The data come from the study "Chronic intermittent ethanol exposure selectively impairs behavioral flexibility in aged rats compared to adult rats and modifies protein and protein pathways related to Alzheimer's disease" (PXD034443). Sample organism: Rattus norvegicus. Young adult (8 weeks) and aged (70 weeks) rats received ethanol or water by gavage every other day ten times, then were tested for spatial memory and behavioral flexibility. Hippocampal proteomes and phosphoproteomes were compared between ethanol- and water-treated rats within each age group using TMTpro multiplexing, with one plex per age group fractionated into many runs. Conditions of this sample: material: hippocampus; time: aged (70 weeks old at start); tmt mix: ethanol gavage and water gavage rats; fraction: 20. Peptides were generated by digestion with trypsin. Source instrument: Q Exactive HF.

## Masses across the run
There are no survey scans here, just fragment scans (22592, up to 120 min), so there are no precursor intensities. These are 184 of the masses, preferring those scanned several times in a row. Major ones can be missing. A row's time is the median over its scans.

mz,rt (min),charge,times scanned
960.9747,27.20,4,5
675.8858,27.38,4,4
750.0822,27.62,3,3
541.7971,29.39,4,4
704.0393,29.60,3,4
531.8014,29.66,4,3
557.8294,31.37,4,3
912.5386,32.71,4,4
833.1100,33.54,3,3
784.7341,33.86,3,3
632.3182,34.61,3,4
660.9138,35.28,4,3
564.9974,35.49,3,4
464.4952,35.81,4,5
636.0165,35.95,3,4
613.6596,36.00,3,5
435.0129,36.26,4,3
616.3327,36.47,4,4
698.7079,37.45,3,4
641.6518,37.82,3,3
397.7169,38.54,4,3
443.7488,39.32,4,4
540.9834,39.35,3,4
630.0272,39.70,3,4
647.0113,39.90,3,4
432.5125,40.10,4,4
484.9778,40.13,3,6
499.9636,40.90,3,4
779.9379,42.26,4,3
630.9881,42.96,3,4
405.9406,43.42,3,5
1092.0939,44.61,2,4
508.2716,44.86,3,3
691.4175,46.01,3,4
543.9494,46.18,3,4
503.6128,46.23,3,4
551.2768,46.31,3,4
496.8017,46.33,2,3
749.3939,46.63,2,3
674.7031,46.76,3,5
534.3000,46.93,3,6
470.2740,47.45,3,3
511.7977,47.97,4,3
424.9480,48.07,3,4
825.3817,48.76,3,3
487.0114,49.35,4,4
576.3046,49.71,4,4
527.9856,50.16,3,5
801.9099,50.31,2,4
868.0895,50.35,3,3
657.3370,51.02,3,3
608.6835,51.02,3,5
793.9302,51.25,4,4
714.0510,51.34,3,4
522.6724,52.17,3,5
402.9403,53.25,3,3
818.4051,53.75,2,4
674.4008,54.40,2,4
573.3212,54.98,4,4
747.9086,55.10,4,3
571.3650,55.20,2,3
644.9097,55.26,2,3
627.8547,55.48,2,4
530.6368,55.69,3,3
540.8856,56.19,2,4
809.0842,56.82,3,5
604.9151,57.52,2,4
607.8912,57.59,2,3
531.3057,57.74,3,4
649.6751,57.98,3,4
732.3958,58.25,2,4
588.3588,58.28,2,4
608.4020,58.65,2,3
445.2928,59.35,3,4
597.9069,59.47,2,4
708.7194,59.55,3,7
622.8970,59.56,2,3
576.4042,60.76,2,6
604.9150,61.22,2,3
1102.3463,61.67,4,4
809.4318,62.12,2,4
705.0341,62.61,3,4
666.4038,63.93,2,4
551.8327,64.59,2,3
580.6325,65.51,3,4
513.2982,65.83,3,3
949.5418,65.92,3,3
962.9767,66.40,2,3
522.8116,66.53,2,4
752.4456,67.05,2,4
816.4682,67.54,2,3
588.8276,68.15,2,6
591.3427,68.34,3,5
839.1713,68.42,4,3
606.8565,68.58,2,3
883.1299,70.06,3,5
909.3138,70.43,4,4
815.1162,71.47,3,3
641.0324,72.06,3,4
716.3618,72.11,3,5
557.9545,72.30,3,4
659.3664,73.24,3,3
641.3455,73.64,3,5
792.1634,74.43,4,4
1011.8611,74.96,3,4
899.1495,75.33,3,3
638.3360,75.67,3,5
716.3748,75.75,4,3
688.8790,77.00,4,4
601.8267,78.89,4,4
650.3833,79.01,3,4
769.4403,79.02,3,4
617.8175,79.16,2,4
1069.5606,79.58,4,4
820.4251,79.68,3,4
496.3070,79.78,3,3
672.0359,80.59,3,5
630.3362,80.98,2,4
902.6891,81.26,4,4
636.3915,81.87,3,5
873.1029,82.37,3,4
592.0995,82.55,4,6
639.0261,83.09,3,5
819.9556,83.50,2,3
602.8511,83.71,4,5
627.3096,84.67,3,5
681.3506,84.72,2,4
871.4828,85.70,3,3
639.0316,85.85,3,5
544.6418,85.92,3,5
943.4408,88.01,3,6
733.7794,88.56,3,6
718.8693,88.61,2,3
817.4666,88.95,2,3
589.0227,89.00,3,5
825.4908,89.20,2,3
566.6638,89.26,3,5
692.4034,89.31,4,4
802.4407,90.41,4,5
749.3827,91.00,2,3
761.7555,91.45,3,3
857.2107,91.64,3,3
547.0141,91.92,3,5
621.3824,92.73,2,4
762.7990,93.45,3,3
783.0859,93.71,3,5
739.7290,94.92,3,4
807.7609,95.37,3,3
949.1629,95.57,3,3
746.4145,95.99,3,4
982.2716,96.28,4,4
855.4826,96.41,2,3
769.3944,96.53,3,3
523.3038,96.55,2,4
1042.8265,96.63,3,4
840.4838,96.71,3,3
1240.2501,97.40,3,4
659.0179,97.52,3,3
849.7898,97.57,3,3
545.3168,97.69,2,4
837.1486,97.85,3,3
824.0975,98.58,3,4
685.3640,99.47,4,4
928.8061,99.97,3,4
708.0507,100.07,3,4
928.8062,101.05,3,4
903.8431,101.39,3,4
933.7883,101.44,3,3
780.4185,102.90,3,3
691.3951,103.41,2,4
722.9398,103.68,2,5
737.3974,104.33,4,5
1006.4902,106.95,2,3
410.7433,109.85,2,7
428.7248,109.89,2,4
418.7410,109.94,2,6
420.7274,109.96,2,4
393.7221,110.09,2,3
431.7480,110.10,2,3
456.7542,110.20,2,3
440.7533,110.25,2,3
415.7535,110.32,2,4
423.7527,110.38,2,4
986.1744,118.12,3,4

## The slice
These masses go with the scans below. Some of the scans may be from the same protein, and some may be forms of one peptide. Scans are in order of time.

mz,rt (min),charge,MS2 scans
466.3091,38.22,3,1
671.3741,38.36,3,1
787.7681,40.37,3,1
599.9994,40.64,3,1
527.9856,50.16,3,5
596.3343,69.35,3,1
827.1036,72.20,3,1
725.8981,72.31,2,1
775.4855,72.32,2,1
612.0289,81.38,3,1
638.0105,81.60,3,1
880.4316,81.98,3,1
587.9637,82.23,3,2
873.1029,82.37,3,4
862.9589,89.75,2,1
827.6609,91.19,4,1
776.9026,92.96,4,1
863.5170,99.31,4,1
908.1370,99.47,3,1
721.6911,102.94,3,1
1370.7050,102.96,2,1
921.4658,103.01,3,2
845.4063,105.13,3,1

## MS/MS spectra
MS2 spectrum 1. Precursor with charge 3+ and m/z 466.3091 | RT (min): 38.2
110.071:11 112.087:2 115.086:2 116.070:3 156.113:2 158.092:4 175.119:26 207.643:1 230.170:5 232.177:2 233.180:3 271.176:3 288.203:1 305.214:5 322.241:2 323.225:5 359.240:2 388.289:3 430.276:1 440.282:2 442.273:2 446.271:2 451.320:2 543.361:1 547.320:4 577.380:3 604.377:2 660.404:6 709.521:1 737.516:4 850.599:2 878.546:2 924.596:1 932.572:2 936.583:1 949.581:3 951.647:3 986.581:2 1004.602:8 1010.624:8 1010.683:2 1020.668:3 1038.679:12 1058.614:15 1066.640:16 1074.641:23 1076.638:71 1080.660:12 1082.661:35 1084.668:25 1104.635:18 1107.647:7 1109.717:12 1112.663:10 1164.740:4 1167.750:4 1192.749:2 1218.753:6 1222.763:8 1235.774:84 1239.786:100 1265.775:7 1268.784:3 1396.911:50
Top hit: [+304.2071]-K[+304.2071]ITSALR [probable, 90%]
Source protein: Signal recognition particle subunit SRP54 (Srp54, Q6AYB5)
Peak annotations: immonium R-NH3 = 112.09; y1-NH3 = 158.09; y1 = 175.12; y2-NH3 = 271.18; y2 = 288.20; intact tag = 305.21; y3 = 359.24; y4 = 446.27; y5 = 547.32; y6 = 660.40; a1 = 709.52; b1 = 737.52; b2 = 850.60; b3 = 951.65; a4 = 1010.68; b4-H2O = 1020.67; b4 = 1038.68; b5 = 1109.72; prec = 1396.91

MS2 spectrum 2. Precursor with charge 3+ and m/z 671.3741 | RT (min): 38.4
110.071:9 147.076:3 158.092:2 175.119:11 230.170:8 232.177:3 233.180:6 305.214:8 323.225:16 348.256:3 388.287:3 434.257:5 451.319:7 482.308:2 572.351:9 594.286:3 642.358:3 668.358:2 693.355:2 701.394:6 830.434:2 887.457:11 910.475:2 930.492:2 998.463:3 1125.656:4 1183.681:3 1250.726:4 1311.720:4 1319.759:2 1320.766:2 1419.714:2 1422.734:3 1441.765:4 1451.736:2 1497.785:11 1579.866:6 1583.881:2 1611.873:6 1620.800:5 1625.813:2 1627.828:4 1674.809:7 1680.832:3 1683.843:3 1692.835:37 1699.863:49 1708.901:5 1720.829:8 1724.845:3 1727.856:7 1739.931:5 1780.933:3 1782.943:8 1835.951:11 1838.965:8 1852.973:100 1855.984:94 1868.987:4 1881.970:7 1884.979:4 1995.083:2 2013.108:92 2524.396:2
Top hit: [+304.2071]-EC[+57.0215]VK[+304.2071]GEEGIQVR [probable, 90%]
Source protein: Thrombospondin type-1 domain-containing protein 7A (Thsd7a, F1MA97)
Peak annotations: y1-NH3 = 158.09; y1 = 175.12; intact tag = 305.21; b1 = 434.26; y5 = 572.35; b2 = 594.29; b3 = 693.36; y6 = 701.39; y7 = 830.43; y8 = 887.46; b4 = 1125.66; b6 = 1311.72; y9 = 1319.76; y9 iso1 = 1320.77; b8 = 1497.79

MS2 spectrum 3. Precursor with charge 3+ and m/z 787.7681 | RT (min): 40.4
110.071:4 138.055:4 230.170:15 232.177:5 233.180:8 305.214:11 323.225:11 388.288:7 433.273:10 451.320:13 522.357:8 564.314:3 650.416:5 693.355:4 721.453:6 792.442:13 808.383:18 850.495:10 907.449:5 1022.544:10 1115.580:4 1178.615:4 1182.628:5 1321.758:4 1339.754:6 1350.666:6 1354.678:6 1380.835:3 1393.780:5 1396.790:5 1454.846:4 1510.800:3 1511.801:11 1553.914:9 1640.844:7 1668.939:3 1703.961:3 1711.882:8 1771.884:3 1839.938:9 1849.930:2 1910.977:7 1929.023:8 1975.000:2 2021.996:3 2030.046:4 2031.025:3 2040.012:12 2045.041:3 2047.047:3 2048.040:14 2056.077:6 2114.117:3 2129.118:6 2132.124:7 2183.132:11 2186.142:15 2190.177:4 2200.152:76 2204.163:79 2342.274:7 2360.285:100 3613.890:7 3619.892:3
Top hit: [+304.2071]-QMEDVK[+304.2071]GDEAQAK[+304.2071] [secure, 99%]
Source protein: Cingulin-like 1 (Cgnl1, A0ABK0LKA5)
Peak annotations: intact tag = 305.21; b1 = 433.27; y1 = 451.32; y2 = 522.36; b2 = 564.31; y3 = 650.42; b3 = 693.36; y4 = 721.45; b4 = 808.38; y5 = 850.50; b5 = 907.45; y7 = 1022.54; b6 = 1339.75; y8 = 1454.85; b8 = 1511.80; y9 = 1553.91; b9 = 1640.84; y10 = 1668.94; b10 = 1711.88; b11 = 1839.94; b12 = 1910.98; y12 = 1929.02

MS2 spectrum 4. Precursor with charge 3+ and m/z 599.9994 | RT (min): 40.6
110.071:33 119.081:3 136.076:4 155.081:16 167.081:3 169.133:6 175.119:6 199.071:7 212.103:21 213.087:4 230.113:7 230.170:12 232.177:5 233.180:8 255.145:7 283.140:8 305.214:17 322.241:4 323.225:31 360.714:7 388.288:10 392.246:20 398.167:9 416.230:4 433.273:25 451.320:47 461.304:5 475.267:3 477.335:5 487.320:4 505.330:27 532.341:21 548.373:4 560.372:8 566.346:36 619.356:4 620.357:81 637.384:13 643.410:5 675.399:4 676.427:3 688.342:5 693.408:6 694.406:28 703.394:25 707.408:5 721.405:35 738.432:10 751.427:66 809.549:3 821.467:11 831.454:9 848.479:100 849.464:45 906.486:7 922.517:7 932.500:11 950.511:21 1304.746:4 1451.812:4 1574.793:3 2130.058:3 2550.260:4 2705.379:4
Top hit: [+304.2071]-SIDTQTPGGADK[+304.2071] [secure, 99%]
Source protein: Family with sequence similarity 117, member B (Fam117b, F1M8D5)
Peak annotations: int(PG) = 155.08; int(PGG) = 212.10; int(TQ) = 230.11; int(PGGA) = 283.14; intact tag = 305.21; b1 = 392.25; int(PGGAD) = 398.17; y6-NH3²⁺ = 416.23; y1 = 451.32; y7²⁺ = 475.27; a2 = 477.34; b2-H2O = 487.32; b2 = 505.33; y2 = 566.35; b3 = 620.36; y3 = 637.38; a4 = 693.41; y4 = 694.41; b4-H2O = 703.39; b4 = 721.41; y5 = 751.43; a5 = 821.47; b5-H2O = 831.45; y6 = 848.48; b5 = 849.46; a6 = 922.52; b6-H2O = 932.50; b6 = 950.51

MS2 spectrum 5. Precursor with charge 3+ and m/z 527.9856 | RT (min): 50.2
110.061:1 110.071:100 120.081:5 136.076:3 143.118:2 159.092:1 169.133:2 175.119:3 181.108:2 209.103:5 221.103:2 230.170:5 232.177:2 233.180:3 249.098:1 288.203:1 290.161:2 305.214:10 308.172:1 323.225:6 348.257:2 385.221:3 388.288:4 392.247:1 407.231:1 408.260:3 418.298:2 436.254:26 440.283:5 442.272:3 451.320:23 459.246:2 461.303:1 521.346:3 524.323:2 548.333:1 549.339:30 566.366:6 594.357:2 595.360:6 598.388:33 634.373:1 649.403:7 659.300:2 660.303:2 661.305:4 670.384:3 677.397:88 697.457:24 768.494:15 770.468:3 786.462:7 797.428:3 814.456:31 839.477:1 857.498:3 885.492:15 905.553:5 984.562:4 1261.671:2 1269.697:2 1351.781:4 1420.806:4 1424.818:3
Top hit: [+304.2071]-MIQHAVFK[+304.2071] [secure, 99%]
Source protein: Signal recognition particle subunit SRP54 (Srp54, Q6AYB5)
Peak annotations: immonium H = 110.07; immonium F = 120.08; int(HA-CO) = 181.11; int(HA) = 209.10; intact tag = 305.21; int(HAV) = 308.17; a1 = 408.26; b1 = 436.25; y1 = 451.32; a2 = 521.35; b2 = 549.34; y2 = 598.39; a3 = 649.40; b3 = 677.40; y3 = 697.46; y4 = 768.49; a4 = 786.46; b4-NH3 = 797.43; b4 = 814.46; a5 = 857.50; b5 = 885.49; y5 = 905.55; b6 = 984.56

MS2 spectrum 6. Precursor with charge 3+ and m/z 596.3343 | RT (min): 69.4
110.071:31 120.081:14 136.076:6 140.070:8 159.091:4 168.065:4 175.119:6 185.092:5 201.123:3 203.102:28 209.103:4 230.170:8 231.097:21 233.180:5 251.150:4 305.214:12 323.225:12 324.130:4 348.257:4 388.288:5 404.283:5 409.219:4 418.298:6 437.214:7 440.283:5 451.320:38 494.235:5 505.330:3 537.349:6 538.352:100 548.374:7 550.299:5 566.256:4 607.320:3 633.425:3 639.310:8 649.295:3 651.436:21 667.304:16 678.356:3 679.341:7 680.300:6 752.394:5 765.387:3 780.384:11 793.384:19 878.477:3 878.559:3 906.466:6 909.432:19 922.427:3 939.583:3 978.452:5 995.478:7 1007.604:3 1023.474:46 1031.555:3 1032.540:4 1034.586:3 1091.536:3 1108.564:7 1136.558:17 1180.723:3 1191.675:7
Top hit: TELDAHLENLLSK[+304.2071] [secure, 99%]
Source protein: Endophilin-B1 (Sh3glb1, Q6AYE2)
Peak annotations: immonium H = 110.07; int(LS) = 201.12; a2 = 203.10; int(AH) = 209.10; b2 = 231.10; int(HL) = 251.15; intact tag = 305.21; int(DAH) = 324.13; int(LDAH) = 437.21; y1 = 451.32; int(HLEN) = 494.24; y2 = 538.35; y3-H2O = 633.43; a6 = 639.31; b6-H2O = 649.30; y3 = 651.44; b6 = 667.30; a7 = 752.39; b7 = 780.38; y5 = 878.56; b8 = 909.43; a9 = 995.48; y6 = 1007.60; b9 = 1023.47; a10 = 1108.56; b10 = 1136.56

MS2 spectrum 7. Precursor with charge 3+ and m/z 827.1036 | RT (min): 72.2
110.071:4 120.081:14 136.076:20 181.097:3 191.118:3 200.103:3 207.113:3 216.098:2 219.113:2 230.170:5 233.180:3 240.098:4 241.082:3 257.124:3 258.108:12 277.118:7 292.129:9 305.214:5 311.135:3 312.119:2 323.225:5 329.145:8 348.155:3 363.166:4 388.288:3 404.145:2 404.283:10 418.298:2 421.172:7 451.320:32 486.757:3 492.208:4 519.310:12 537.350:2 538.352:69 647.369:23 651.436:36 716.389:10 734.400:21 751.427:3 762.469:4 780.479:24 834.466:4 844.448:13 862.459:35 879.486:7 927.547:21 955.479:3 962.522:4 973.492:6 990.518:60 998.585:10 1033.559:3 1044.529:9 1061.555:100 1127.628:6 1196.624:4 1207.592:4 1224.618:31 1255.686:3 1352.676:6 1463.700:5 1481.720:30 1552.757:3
Top hit: [+304.2071]-VDQSQQAYQEAFEISK[+304.2071] [secure, 99%]
Source protein: 14-3-3 protein zeta/delta (Ywhaz, P63102)
Peak annotations: immonium F = 120.08; immonium Y = 136.08; int(AF-CO) = 191.12; int(QA) = 200.10; int(QS) = 216.10; int(AF) = 219.11; int(QE-H2O) = 240.10; int(QQ) = 257.12; int(QE) = 258.11; int(FE) = 277.12; int(YQ) = 292.13; intact tag = 305.21; int(QEA-H2O) = 311.14; int(QEA) = 329.15; int(EAF) = 348.16; int(QAY) = 363.17; b1 = 404.28; int(YQE) = 421.17; y1 = 451.32; int(AYQE) = 492.21; b2 = 519.31; y2 = 538.35; b3 = 647.37; y3 = 651.44; b4-H2O = 716.39; b4 = 734.40; y4-H2O = 762.47; y4 = 780.48; a5 = 834.47; b5-H2O = 844.45; b5 = 862.46; y5 = 927.55; a6 = 962.52; b6-NH3 = 973.49; b6 = 990.52; y6 = 998.59; a7 = 1033.56; b7-NH3 = 1044.53; b7 = 1061.56; y7 = 1127.63; a8 = 1196.62; b8-NH3 = 1207.59; b8 = 1224.62; y8 = 1255.69; b9 = 1352.68; b10-H2O = 1463.70; b10 = 1481.72; b11 = 1552.76

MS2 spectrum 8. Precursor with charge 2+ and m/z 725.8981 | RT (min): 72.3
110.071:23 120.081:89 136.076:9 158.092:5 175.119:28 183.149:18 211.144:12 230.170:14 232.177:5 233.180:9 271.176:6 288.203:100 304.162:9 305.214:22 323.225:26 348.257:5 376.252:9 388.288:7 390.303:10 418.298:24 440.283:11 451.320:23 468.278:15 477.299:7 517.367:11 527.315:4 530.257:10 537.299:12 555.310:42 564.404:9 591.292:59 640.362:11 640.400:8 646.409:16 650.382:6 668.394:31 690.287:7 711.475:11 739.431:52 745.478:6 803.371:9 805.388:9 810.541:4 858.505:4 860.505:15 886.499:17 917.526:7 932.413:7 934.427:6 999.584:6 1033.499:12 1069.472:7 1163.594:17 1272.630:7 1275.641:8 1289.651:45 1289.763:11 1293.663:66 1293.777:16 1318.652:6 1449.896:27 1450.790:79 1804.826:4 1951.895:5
Top hit: [+304.2071]-IVEVDGMDLR [secure, 99%]
Source protein: Multiple PDZ domain protein (Mpdz, O55164)
Peak annotations: y1-NH3 = 158.09; y1 = 175.12; y2-NH3 = 271.18; y2 = 288.20; intact tag = 305.21; a1 = 390.30; b1 = 418.30; b2 = 517.37; y5 = 591.29; b3 = 646.41; b4 = 745.48; y7 = 805.39; b5 = 860.51; b6 = 917.53; y8 = 934.43; y9 = 1033.50; b8 = 1163.59; prec = 1450.79

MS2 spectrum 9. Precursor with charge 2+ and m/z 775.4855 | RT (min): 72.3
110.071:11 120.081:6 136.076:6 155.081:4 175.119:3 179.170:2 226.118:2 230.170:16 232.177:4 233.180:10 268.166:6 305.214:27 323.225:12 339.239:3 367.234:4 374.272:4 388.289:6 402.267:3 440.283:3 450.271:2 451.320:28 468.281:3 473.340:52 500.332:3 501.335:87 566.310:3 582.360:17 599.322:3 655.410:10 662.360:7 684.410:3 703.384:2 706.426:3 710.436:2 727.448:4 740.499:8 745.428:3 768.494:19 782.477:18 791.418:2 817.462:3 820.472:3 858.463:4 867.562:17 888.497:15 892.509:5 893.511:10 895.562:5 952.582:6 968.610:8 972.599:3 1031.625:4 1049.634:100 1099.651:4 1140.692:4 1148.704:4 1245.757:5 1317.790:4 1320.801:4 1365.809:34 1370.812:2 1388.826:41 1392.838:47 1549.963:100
Top hit: [+304.2071]-PVPGLVTMK[+304.2071] [secure, 99%]
Source protein: Alpha-1-macroglobulin (A1m, Q63041)
Peak annotations: int(PG) = 155.08; int(PGL) = 268.17; intact tag = 305.21; int(VPGL) = 367.23; a1 = 374.27; b1 = 402.27; y1 = 451.32; y6-NH3²⁺ = 468.28; a2 = 473.34; b2 = 501.34; y2 = 582.36; int(PGLVTM) = 599.32; b4 = 655.41; a5 = 740.50; b5 = 768.49; y4 = 782.48; b6 = 867.56; y5 = 895.56; y6 = 952.58; b7 = 968.61; y7-H2O = 1031.63; y7 = 1049.63; b8 = 1099.65; y8 = 1148.70; prec = 1549.96

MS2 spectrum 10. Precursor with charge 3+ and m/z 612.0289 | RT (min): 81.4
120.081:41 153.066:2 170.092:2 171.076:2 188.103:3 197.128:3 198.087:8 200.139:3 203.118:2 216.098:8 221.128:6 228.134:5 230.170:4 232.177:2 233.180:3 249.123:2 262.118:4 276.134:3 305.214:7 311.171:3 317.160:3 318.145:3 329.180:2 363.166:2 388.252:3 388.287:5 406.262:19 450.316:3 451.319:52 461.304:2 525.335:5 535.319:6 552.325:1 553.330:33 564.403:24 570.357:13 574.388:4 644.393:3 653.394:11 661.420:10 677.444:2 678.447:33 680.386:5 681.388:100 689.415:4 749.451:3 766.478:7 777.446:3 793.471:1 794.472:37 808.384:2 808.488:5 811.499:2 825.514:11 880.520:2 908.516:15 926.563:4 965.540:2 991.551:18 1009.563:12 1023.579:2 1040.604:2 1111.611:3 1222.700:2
Top hit: [+304.2071]-TFQINTFNLK[+304.2071] [secure, 99%]
Source protein: Lysosome-associated membrane glycoprotein 2 (Lamp2, P17046)
Peak annotations: immonium F = 120.08; int(NT-CO) = 188.10; int(NT-H2O) = 198.09; int(IN-CO) = 200.14; int(NT) = 216.10; int(TF-CO) = 221.13; int(IN) = 228.13; int(TF) = 249.12; int(FN) = 262.12; int(FQ) = 276.13; intact tag = 305.21; int(INT-H2O) = 311.17; int(INT) = 329.18; int(NTF) = 363.17; b1 = 406.26; y1 = 451.32; a2 = 525.34; b2-H2O = 535.32; b2 = 553.33; y2 = 564.40; a3 = 653.39; y3-NH3 = 661.42; y3 = 678.45; b3 = 681.39; a4 = 766.48; b4-NH3 = 777.45; b4 = 794.47; y4-NH3 = 808.49; y4 = 825.51; a5 = 880.52; b5 = 908.52; y5 = 926.56; b6-H2O = 991.55; b6 = 1009.56; y6-NH3 = 1023.58; y6 = 1040.60

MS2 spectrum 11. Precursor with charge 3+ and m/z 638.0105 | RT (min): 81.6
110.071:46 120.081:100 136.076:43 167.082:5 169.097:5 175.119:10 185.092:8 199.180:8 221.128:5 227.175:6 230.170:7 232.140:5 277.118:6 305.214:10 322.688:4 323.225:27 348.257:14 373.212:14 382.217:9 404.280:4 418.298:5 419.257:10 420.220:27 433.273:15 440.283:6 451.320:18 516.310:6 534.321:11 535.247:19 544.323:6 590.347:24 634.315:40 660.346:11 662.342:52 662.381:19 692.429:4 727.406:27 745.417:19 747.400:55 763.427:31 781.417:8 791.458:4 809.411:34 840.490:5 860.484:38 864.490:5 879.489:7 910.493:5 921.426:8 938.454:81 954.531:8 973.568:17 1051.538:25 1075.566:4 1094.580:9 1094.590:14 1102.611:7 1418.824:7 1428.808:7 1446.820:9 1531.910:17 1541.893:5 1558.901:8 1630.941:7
Top hit: [+304.2071]-NENFEIIIVDTSGR isolated at M+1 [secure, 99%]
Source protein: Signal recognition particle subunit SRP54 (Srp54, Q6AYB5)
Peak annotations: immonium F = 120.08; y1 = 175.12; int(II-CO) = 199.18; int(II) = 227.18; y2 = 232.14; int(FE) = 277.12; intact tag = 305.21; b1 = 419.26; y4 = 420.22; y5 = 535.25; y6 = 634.32; b3 = 662.34; y7 = 747.40; a4 = 781.42; b4 = 809.41; y8 = 860.48; b5-NH3 = 921.43; b5 = 938.45; y9 = 973.57; b6 = 1051.54; y10 = 1102.61

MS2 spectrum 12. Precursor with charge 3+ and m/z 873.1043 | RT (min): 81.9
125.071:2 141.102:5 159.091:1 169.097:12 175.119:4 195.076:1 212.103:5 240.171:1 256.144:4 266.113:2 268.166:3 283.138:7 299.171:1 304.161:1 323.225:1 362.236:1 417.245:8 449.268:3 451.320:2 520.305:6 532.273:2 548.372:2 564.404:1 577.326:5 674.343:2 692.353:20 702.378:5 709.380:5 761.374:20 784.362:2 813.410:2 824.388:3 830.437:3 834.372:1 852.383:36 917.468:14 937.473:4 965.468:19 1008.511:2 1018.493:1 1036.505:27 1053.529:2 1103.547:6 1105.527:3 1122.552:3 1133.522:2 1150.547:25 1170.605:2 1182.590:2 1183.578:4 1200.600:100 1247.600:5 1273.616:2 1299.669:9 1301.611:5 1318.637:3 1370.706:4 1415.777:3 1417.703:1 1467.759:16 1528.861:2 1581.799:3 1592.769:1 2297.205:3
Top hit: [+304.2071]-GSAGDC[+57.0215]LANPAVPWSQGIDIER [secure, 99%]
Source protein: Glutamate receptor 3 (Gria3, P19492)
Peak annotations: int(PA-CO) = 141.10; immonium W = 159.09; int(PA) = 169.10; y1 = 175.12; int(NP) = 212.10; int(PAV) = 268.17; int(ANP) = 283.14; int(LAN) = 299.17; y2 = 304.16; b1 = 362.24; y3 = 417.25; b2 = 449.27; b3 = 520.31; y4 = 532.27; b4 = 577.33; b5-H2O = 674.34; b5 = 692.35; y6 = 702.38; y7-NH3 = 813.41; a6 = 824.39; y7 = 830.44; b6-H2O = 834.37; b6 = 852.38; y8 = 917.47; a7 = 937.47; b7 = 965.47; a8 = 1008.51; b8-H2O = 1018.49; b8 = 1036.51; y9 = 1103.55; a9 = 1122.55; b9-NH3 = 1133.52; b9 = 1150.55; y10-H2O = 1182.59; y10-NH3 = 1183.58; y10 = 1200.60; b10 = 1247.60; y11 = 1299.67; b11-NH3 = 1301.61; b11 = 1318.64; y12 = 1370.71; b12 = 1417.70; y13 = 1467.76; y14 = 1581.80

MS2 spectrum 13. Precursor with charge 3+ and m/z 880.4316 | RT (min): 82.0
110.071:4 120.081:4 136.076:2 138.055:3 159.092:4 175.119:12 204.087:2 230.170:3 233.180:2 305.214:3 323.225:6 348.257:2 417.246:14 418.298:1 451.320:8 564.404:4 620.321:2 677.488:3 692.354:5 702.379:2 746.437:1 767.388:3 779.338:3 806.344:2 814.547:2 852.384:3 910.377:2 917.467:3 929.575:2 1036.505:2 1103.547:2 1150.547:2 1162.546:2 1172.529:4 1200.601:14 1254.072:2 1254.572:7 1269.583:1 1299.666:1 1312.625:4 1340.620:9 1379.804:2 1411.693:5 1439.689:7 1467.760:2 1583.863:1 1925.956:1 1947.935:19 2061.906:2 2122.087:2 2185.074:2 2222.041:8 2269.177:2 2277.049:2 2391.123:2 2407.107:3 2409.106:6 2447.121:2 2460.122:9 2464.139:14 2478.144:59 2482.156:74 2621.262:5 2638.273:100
Top hit: none found

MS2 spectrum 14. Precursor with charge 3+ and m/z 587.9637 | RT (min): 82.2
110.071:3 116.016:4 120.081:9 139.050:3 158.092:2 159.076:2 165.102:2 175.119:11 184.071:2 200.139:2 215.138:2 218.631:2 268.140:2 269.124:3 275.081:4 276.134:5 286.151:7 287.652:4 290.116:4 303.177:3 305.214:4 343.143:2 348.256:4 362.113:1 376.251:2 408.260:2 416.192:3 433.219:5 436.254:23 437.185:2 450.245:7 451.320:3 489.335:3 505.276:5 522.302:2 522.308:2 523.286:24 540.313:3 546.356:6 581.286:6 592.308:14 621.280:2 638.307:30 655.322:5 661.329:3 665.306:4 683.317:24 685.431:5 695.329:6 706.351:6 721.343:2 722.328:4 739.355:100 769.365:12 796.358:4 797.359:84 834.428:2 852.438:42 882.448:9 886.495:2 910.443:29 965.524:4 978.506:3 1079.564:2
Top hit: [+304.2071]-MSC[+57.0215]NLITGMFQR [secure, 99%]
Source protein: Elongation factor 1-gamma (Eef1g, Q68FR6)
Peak annotations: immonium F = 120.08; y1-NH3 = 158.09; int(TG) = 159.08; y1 = 175.12; int(IT) = 215.14; int(C[+57.0215]N) = 275.08; int(FQ) = 276.13; y2-NH3 = 286.15; int(TGM) = 290.12; y2 = 303.18; intact tag = 305.21; int(SC[+57.0215]N) = 362.11; a1 = 408.26; y3-NH3 = 433.22; b1 = 436.25; int(TGMF) = 437.19; y3 = 450.25; b2-H2O = 505.28; b2 = 523.29; y4 = 581.29; y5-NH3 = 621.28; y5 = 638.31; a3 = 655.32; b3-H2O = 665.31; b3 = 683.32; y6-H2O = 721.34; y6-NH3 = 722.33; y6 = 739.36; a4 = 769.37; b4 = 797.36; y7-H2O = 834.43; y7 = 852.44; a5 = 882.45; b5 = 910.44; y8 = 965.52; y9 = 1079.56

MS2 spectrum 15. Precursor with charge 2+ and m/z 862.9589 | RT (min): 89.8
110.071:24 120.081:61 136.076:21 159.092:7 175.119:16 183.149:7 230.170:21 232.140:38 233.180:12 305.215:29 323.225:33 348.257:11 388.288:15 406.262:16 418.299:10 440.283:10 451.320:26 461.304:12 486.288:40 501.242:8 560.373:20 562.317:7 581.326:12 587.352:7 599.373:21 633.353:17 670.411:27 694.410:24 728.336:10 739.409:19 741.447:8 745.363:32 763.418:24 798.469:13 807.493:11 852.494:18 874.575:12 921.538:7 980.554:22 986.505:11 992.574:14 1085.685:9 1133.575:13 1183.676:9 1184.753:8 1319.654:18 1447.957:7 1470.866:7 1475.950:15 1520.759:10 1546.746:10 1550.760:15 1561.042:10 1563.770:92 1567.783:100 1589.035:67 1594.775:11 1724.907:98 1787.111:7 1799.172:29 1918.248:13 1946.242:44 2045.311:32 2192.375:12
Top hit: [+304.2071]-TWFLQPFGPDGR [secure, 99%]
Source protein: Thrombospondin type-1 domain-containing protein 7A (Thsd7a, F1MA97)
Peak annotations: immonium F = 120.08; immonium W = 159.09; y1 = 175.12; y2 = 232.14; intact tag = 305.22; b1 = 406.26; y5 = 501.24; y7-NH3 = 728.34; b3 = 739.41; y7 = 745.36; b4 = 852.49; b5 = 980.55; y9 = 986.51; y10 = 1133.58; y11 = 1319.65; prec = 1724.91

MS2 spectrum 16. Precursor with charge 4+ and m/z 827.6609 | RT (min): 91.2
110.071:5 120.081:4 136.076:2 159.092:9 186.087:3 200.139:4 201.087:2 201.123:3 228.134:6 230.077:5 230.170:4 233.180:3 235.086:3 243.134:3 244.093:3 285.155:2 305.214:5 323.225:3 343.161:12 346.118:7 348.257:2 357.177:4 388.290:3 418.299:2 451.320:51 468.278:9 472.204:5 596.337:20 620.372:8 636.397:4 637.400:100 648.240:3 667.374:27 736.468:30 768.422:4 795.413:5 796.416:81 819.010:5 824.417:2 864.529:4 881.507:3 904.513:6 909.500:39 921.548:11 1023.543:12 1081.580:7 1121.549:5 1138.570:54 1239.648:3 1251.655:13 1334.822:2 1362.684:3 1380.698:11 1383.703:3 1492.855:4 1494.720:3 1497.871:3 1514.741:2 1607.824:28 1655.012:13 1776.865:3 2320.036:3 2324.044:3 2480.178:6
Top hit: [+304.2071]-YQAEINDLENLGEMGSGTC[+57.0215]GQVWK[+304.2071] [secure, 99%]
Source protein: Dual specificity mitogen-activated protein kinase kinase 7 (Map2k7, Q4KSH7)
Peak annotations: immonium Y = 136.08; immonium W = 159.09; int(GQ) = 186.09; int(IN-CO) = 200.14; int(AE) = 201.09; int(IN) = 228.13; int(ND) = 230.08; int(EI) = 243.13; int(EN) = 244.09; int(NLG) = 285.16; intact tag = 305.21; int(IND) = 343.16; int(C[+57.0215]GQ) = 346.12; int(EIN) = 357.18; y1 = 451.32; b1 = 468.28; int(EIND) = 472.20; b2 = 596.34; y2-NH3 = 620.37; y2 = 637.40; b3 = 667.37; y3 = 736.47; a4 = 768.42; b4 = 796.42; y4 = 864.53; a5 = 881.51; b5 = 909.50; y5 = 921.55; b6 = 1023.54; y6 = 1081.58; b7-NH3 = 1121.55; b7 = 1138.57; y8 = 1239.65; b8 = 1251.66; b9-H2O = 1362.68; b9 = 1380.70; y10 = 1383.70; y11 = 1514.74; b11 = 1607.82; b13-NH3 = 1776.87

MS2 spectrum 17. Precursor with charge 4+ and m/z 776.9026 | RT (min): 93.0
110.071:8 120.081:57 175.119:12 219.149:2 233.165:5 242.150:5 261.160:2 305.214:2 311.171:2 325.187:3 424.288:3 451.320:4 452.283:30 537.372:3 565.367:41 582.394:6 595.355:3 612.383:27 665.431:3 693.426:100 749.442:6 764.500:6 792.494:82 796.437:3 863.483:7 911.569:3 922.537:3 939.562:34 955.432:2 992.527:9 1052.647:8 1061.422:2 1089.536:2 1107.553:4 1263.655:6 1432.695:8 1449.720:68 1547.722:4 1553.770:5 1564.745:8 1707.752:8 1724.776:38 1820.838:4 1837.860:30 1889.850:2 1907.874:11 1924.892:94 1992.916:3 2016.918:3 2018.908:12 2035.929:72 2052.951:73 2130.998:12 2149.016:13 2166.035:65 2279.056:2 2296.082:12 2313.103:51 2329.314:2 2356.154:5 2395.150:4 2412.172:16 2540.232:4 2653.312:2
Top hit: [+304.2071]-FIQVFLQSIC[+57.0215]DGERDENHPNLIR [secure, 99%]
Source protein: Glycolipid transfer protein (GLTP, B0BNM9)
Peak annotations: immonium H = 110.07; immonium F = 120.08; y1 = 175.12; int(FL-CO) = 233.17; int(IQ) = 242.15; int(FL) = 261.16; intact tag = 305.21; int(PNL) = 325.19; a1 = 424.29; b1 = 452.28; a2 = 537.37; b2 = 565.37; y5-NH3 = 595.36; y5 = 612.38; a3 = 665.43; b3 = 693.43; y6 = 749.44; a4 = 764.50; b4 = 792.49; y7 = 863.48; a5 = 911.57; b5-NH3 = 922.54; b5 = 939.56; y8 = 992.53; b6 = 1052.65; y9-H2O = 1089.54; y9 = 1107.55; y10 = 1263.66; y12-NH3 = 1432.70; y12 = 1449.72; y13-NH3 = 1547.72; y13 = 1564.75; y14-NH3 = 1707.75; y14 = 1724.78; y15-NH3 = 1820.84; y15 = 1837.86; y16-NH3 = 1907.87; y16 = 1924.89; y17-NH3 = 2035.93; y17 = 2052.95; y18-NH3 = 2149.02; y18 = 2166.04; y19-NH3 = 2296.08; y19 = 2313.10; b17 = 2356.15; y20-NH3 = 2395.15; y20 = 2412.17; y21 = 2540.23; y22 = 2653.31

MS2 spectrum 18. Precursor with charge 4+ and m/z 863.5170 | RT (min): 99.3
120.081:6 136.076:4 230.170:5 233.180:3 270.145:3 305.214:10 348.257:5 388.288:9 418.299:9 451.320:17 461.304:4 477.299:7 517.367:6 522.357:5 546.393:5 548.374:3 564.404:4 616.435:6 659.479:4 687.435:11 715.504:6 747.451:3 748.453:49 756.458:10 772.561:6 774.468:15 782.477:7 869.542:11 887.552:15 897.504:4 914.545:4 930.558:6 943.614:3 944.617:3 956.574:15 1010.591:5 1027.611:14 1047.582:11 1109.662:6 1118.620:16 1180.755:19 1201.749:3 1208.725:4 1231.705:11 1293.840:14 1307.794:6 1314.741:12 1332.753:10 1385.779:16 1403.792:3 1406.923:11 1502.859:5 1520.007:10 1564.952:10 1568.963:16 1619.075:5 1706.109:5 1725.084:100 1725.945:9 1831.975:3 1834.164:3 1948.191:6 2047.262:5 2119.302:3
Top hit: [+304.2071]-ATPLSLC[+57.0215]ALTAVDQSVLLLK[+304.2071]PEAK[+304.2071] [secure, 99%]
Source protein: Alpha-1-macroglobulin (A1m, Q63041)
Peak annotations: intact tag = 305.21; a1 = 348.26; y1 = 451.32; b2 = 477.30; y2 = 522.36; int(LK[+304.2071]) = 546.39; int(LLK[+304.2071]) = 659.48; b4 = 687.44; y4 = 748.45; b5-H2O = 756.46; int(LLLK[+304.2071]) = 772.56; b5 = 774.47; b6-H2O = 869.54; b6 = 887.55; b7 = 1047.58; b8 = 1118.62; y5 = 1180.76; b9 = 1231.71; y6 = 1293.84; b10-H2O = 1314.74; b10 = 1332.75; b11-H2O = 1385.78; b11 = 1403.79; y7 = 1406.92; b12 = 1502.86; y8 = 1520.01; y9 = 1619.08; y10 = 1706.11; y11 = 1834.16; y14 = 2119.30

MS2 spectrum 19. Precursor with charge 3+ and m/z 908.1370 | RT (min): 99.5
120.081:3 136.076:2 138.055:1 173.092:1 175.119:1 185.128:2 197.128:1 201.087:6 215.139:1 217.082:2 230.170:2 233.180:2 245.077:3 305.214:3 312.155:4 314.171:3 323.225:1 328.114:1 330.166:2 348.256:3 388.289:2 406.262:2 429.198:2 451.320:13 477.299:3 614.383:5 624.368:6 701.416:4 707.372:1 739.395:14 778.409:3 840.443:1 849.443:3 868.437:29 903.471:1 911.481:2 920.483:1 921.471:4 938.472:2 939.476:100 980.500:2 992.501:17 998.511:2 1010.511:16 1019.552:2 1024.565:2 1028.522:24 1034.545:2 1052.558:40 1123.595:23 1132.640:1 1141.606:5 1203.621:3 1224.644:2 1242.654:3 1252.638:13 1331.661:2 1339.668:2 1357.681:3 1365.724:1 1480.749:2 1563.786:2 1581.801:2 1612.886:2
Top hit: [+304.2071]-TAFDEAIAELDTLS[-18.0106]EESYK[+304.2071] [outside chance, 35%]; alternatively [+304.2071]-TAFDEAIAELDTLSE[-18.0106]ESYK[+304.2071] [outside chance, 25%]; alternatively [+304.2071]-TAFDEAIAELDTLSEE[-18.0106]SYK[+304.2071] [outside chance, 25%]
The fragments leave the site open.
Source protein: 14-3-3 protein zeta/delta (Ywhaz, P63102)
Peak annotations for the first candidate: immonium F = 120.08; immonium Y = 136.08; int(EA-CO) = 173.09; int(AI) = 185.13; int(TL-H2O) = 197.13; int(EA) = 201.09; int(TL) = 215.14; int(DT) = 217.08; int(DE) = 245.08; intact tag = 305.21; int(LS[-18.0106]E) = 312.16; int(EAI) = 314.17; int(S[-18.0106]EE) = 328.11; int(LDT) = 330.17; b1 = 406.26; int(DEAI) = 429.20; y1 = 451.32; b2 = 477.30; y2 = 614.38; b3 = 624.37; y3 = 701.42; b4 = 739.40; a5 = 840.44; b5 = 868.44; a6 = 911.48; b6-H2O = 921.47; b6 = 939.48; y15²⁺ = 992.50; y6-H2O = 1010.51; a7 = 1024.57; y6 = 1028.52; b7-H2O = 1034.55; b7 = 1052.56; b8 = 1123.60; y7 = 1141.61; y8-H2O = 1224.64; y8 = 1242.65; b9 = 1252.64; y9-H2O = 1339.67; y9 = 1357.68; b10 = 1365.72; b11 = 1480.75; b12-H2O = 1563.79; b12 = 1581.80

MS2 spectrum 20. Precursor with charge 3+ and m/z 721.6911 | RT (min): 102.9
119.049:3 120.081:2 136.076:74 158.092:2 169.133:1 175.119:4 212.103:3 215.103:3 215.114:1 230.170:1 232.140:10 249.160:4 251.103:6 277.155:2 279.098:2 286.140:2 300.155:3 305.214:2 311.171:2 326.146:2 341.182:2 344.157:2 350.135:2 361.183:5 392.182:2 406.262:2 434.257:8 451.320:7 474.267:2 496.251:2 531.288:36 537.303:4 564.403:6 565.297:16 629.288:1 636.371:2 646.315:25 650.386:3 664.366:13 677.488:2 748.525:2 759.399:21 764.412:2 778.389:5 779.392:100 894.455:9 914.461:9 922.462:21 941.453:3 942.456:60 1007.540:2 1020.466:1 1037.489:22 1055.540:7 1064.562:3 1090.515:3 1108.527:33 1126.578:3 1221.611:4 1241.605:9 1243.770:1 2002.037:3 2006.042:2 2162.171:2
Top hit: [+304.2071]-EMVDYIADYLDGIEGR [secure, 99%]
Source protein: Aromatic-L-amino-acid decarboxylase (Ddc, P14173)
Peak annotations: immonium Y = 136.08; y1-NH3 = 158.09; y1 = 175.12; int(VD) = 215.10; y2-NH3 = 215.11; y2 = 232.14; int(YI-CO) = 249.16; int(DY-CO) = 251.10; int(YI) = 277.16; int(DY) = 279.10; int(LDG) = 286.14; int(IAD) = 300.16; intact tag = 305.21; y3-NH3 = 344.16; int(ADY) = 350.14; y3 = 361.18; int(DYI) = 392.18; a1 = 406.26; b1 = 434.26; y4 = 474.27; y5 = 531.29; a2 = 537.30; b2 = 565.30; y6-NH3 = 629.29; a3 = 636.37; y6 = 646.32; b3 = 664.37; y7 = 759.40; b4 = 779.39; a5 = 914.46; y8 = 922.46; b5 = 942.46; y9-NH3 = 1020.47; y9 = 1037.49; b6 = 1055.54; y10-H2O = 1090.52; y10 = 1108.53; b7 = 1126.58; y11 = 1221.61; b8 = 1241.61

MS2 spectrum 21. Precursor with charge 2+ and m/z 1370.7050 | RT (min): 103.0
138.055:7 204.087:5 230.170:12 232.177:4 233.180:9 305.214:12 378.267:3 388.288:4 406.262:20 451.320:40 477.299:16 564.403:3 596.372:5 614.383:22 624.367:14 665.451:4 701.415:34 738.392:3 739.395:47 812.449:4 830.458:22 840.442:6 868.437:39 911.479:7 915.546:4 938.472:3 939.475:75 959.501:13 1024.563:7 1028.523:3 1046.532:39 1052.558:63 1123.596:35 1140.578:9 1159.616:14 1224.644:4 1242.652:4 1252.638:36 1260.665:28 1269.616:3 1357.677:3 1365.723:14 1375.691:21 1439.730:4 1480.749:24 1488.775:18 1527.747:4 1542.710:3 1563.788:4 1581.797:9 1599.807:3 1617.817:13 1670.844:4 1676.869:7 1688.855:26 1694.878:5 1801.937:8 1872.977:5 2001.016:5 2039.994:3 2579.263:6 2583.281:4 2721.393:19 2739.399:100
Top hit: [+304.2071]-TAFDEAIAELDTLSEESYK[+304.2071] [secure, 99%]
Source protein: 14-3-3 protein zeta/delta (Ywhaz, P63102)
Peak annotations: intact tag = 305.21; a1 = 378.27; b1 = 406.26; y1 = 451.32; b2 = 477.30; a3 = 596.37; y2 = 614.38; b3 = 624.37; y3 = 701.42; b4 = 739.40; y4-H2O = 812.45; y4 = 830.46; a5 = 840.44; b5 = 868.44; a6 = 911.48; b6 = 939.48; y5 = 959.50; a7 = 1024.56; y6-H2O = 1028.52; y6 = 1046.53; b7 = 1052.56; b8 = 1123.60; y7 = 1159.62; a9 = 1224.64; y8-H2O = 1242.65; b9 = 1252.64; y8 = 1260.67; y9-H2O = 1357.68; b10 = 1365.72; y9 = 1375.69; b11 = 1480.75; y10 = 1488.78; b12-H2O = 1563.79; b12 = 1581.80; y11-H2O = 1599.81; y11 = 1617.82; y12-H2O = 1670.84; b13-H2O = 1676.87; y12 = 1688.86; b13 = 1694.88; y13 = 1801.94; y14 = 1872.98; b16 = 2039.99

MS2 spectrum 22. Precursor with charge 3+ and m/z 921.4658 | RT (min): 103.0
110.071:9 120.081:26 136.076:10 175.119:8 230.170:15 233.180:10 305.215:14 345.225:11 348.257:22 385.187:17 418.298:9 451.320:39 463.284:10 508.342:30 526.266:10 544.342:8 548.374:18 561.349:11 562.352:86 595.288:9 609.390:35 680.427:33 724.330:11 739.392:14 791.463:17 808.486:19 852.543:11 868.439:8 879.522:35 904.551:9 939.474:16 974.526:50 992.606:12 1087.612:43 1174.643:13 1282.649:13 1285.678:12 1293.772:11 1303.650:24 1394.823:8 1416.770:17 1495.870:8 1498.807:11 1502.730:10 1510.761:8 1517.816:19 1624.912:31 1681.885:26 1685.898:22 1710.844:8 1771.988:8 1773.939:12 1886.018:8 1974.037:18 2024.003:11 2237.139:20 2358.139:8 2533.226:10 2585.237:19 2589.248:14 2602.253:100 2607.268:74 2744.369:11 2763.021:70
Top hit: [+304.2071]-TAFDEAIAELDTLSEESYK[+304.2071], carrying a sodium ion in place of a proton (+21.982 Da) at an undetermined site [uncertain, 40%]
Source protein: 14-3-3 protein zeta/delta (Ywhaz, P63102), if the peptide is right
Peak annotations: immonium F = 120.08; immonium Y = 136.08; intact tag = 305.22; y1 = 451.32; b4 = 739.39; b5 = 868.44; b6 = 939.47; y8 = 1282.65; y10 = 1510.76; y12 = 1710.84; y15 = 2024.00

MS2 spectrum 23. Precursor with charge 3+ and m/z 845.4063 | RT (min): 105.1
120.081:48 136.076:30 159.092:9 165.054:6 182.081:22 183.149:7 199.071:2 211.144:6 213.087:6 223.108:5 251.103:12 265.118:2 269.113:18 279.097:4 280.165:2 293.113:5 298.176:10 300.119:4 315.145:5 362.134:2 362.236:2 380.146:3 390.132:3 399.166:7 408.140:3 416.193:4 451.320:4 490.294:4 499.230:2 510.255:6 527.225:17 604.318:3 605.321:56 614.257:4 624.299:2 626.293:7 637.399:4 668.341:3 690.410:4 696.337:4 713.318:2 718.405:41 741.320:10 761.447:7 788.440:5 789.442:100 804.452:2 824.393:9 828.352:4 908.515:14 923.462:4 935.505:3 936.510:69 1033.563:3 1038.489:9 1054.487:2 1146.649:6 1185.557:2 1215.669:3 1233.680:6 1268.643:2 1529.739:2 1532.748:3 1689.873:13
Top hit: [+304.2071]-GQDLAFPLSPDWQVDYESY [secure, 99%]
Source protein: Elongation factor 1-gamma (Eef1g, Q68FR6)
Peak annotations: immonium F = 120.08; immonium Y = 136.08; immonium W = 159.09; y1 = 182.08; int(PL-CO) = 183.15; int(PL) = 211.14; int(PD) = 213.09; y2-H2O = 251.10; int(YE-CO) = 265.12; y2 = 269.11; int(DY) = 279.10; int(PLS-H2O) = 280.17; int(YE) = 293.11; int(PLS) = 298.18; int(SPD) = 300.12; int(WQ) = 315.15; b1 = 362.24; y3-H2O = 380.15; int(DYE-H2O) = 390.13; int(PDW) = 399.17; int(DYE) = 408.14; b2 = 490.29; int(PLSPD) = 510.26; int(PDWQ) = 527.23; b3 = 605.32; int(PDWQV) = 626.29; a4 = 690.41; int(PLSPDW) = 696.34; b4 = 718.41; int(PDWQVD) = 741.32; a5 = 761.45; b5 = 789.44; a6 = 908.52; b6 = 936.51; b7 = 1033.56; b8 = 1146.65; b9-H2O = 1215.67; b9 = 1233.68

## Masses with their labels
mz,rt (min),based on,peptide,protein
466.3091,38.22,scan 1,[+304.2071]-K[+304.2071]ITSALR,Srp54
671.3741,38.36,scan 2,[+304.2071]-EC[+57.0215]VK[+304.2071]GEEGIQVR,Thsd7a
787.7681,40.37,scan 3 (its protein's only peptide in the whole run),[+304.2071]-QMEDVK[+304.2071]GDEAQAK[+304.2071],Cgnl1 (rests on one peptide)
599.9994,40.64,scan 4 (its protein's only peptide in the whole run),[+304.2071]-SIDTQTPGGADK[+304.2071],Fam117b (rests on one peptide)
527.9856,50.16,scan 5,[+304.2071]-MIQHAVFK[+304.2071],Srp54
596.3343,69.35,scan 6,TELDAHLENLLSK[+304.2071],Sh3glb1
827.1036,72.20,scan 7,[+304.2071]-VDQSQQAYQEAFEISK[+304.2071],Ywhaz
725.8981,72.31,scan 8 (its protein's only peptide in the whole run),[+304.2071]-IVEVDGMDLR,Mpdz (rests on one peptide)
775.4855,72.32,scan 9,[+304.2071]-PVPGLVTMK[+304.2071],A1m
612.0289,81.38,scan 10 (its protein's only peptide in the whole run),[+304.2071]-TFQINTFNLK[+304.2071],Lamp2 (rests on one peptide)
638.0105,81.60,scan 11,[+304.2071]-NENFEIIIVDTSGR isolated at M+1,Srp54
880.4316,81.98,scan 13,unknown,-
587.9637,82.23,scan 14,[+304.2071]-MSC[+57.0215]NLITGMFQR,Eef1g
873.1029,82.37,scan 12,[+304.2071]-GSAGDC[+57.0215]LANPAVPWSQGIDIER,Gria3
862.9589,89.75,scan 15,[+304.2071]-TWFLQPFGPDGR,Thsd7a
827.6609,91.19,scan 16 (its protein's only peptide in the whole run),[+304.2071]-YQAEINDLENLGEMGSGTC[+57.0215]GQVWK[+304.2071],Map2k7 (rests on one peptide)
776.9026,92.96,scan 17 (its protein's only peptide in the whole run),[+304.2071]-FIQVFLQSIC[+57.0215]DGERDENHPNLIR,GLTP (rests on one peptide)
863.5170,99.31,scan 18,[+304.2071]-ATPLSLC[+57.0215]ALTAVDQSVLLLK[+304.2071]PEAK[+304.2071],A1m
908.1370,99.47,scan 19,[+304.2071]-TAFDEAIAELDTLS[-18.0106]EESYK[+304.2071] (site uncertain),Ywhaz
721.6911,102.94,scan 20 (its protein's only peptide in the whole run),[+304.2071]-EMVDYIADYLDGIEGR,Ddc (rests on one peptide)
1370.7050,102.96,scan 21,[+304.2071]-TAFDEAIAELDTLSEESYK[+304.2071],Ywhaz
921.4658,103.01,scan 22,[+304.2071]-TAFDEAIAELDTLSEESYK[+304.2071] with a sodium ion in place of a proton (+21.982 Da) (unlocalised) (only a guess),"Ywhaz, if the peptide is right"
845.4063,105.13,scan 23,[+304.2071]-GQDLAFPLSPDWQVDYESY,Eef1g

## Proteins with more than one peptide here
- Scans 1, 5 and 11: 3 peptides of Signal recognition particle subunit SRP54 (Srp54, Q6AYB5). These scans cover residues 9-15, 74-81 and 181-194 of its 504 residues.
- Scans 2 and 15: 2 peptides of Thrombospondin type-1 domain-containing protein 7A (Thsd7a, F1MA97). These scans cover residues 134-145 and 1580-1591 of its 1645 residues.
- Scans 7, 19 and 21: 2 peptides of 14-3-3 protein zeta/delta (Ywhaz, P63102). These scans cover residues 142-157 and 194-212 of its 245 residues. Scan 22 may belong here too.
- Scans 9 and 18: 2 peptides of Alpha-1-macroglobulin (A1m, Q63041). These scans cover residues 257-265 and 588-611 of its 1500 residues.
- Scans 14 and 23: 2 peptides of Elongation factor 1-gamma (Eef1g, Q68FR6). These scans cover residues 337-348 and 379-397 of its 437 residues.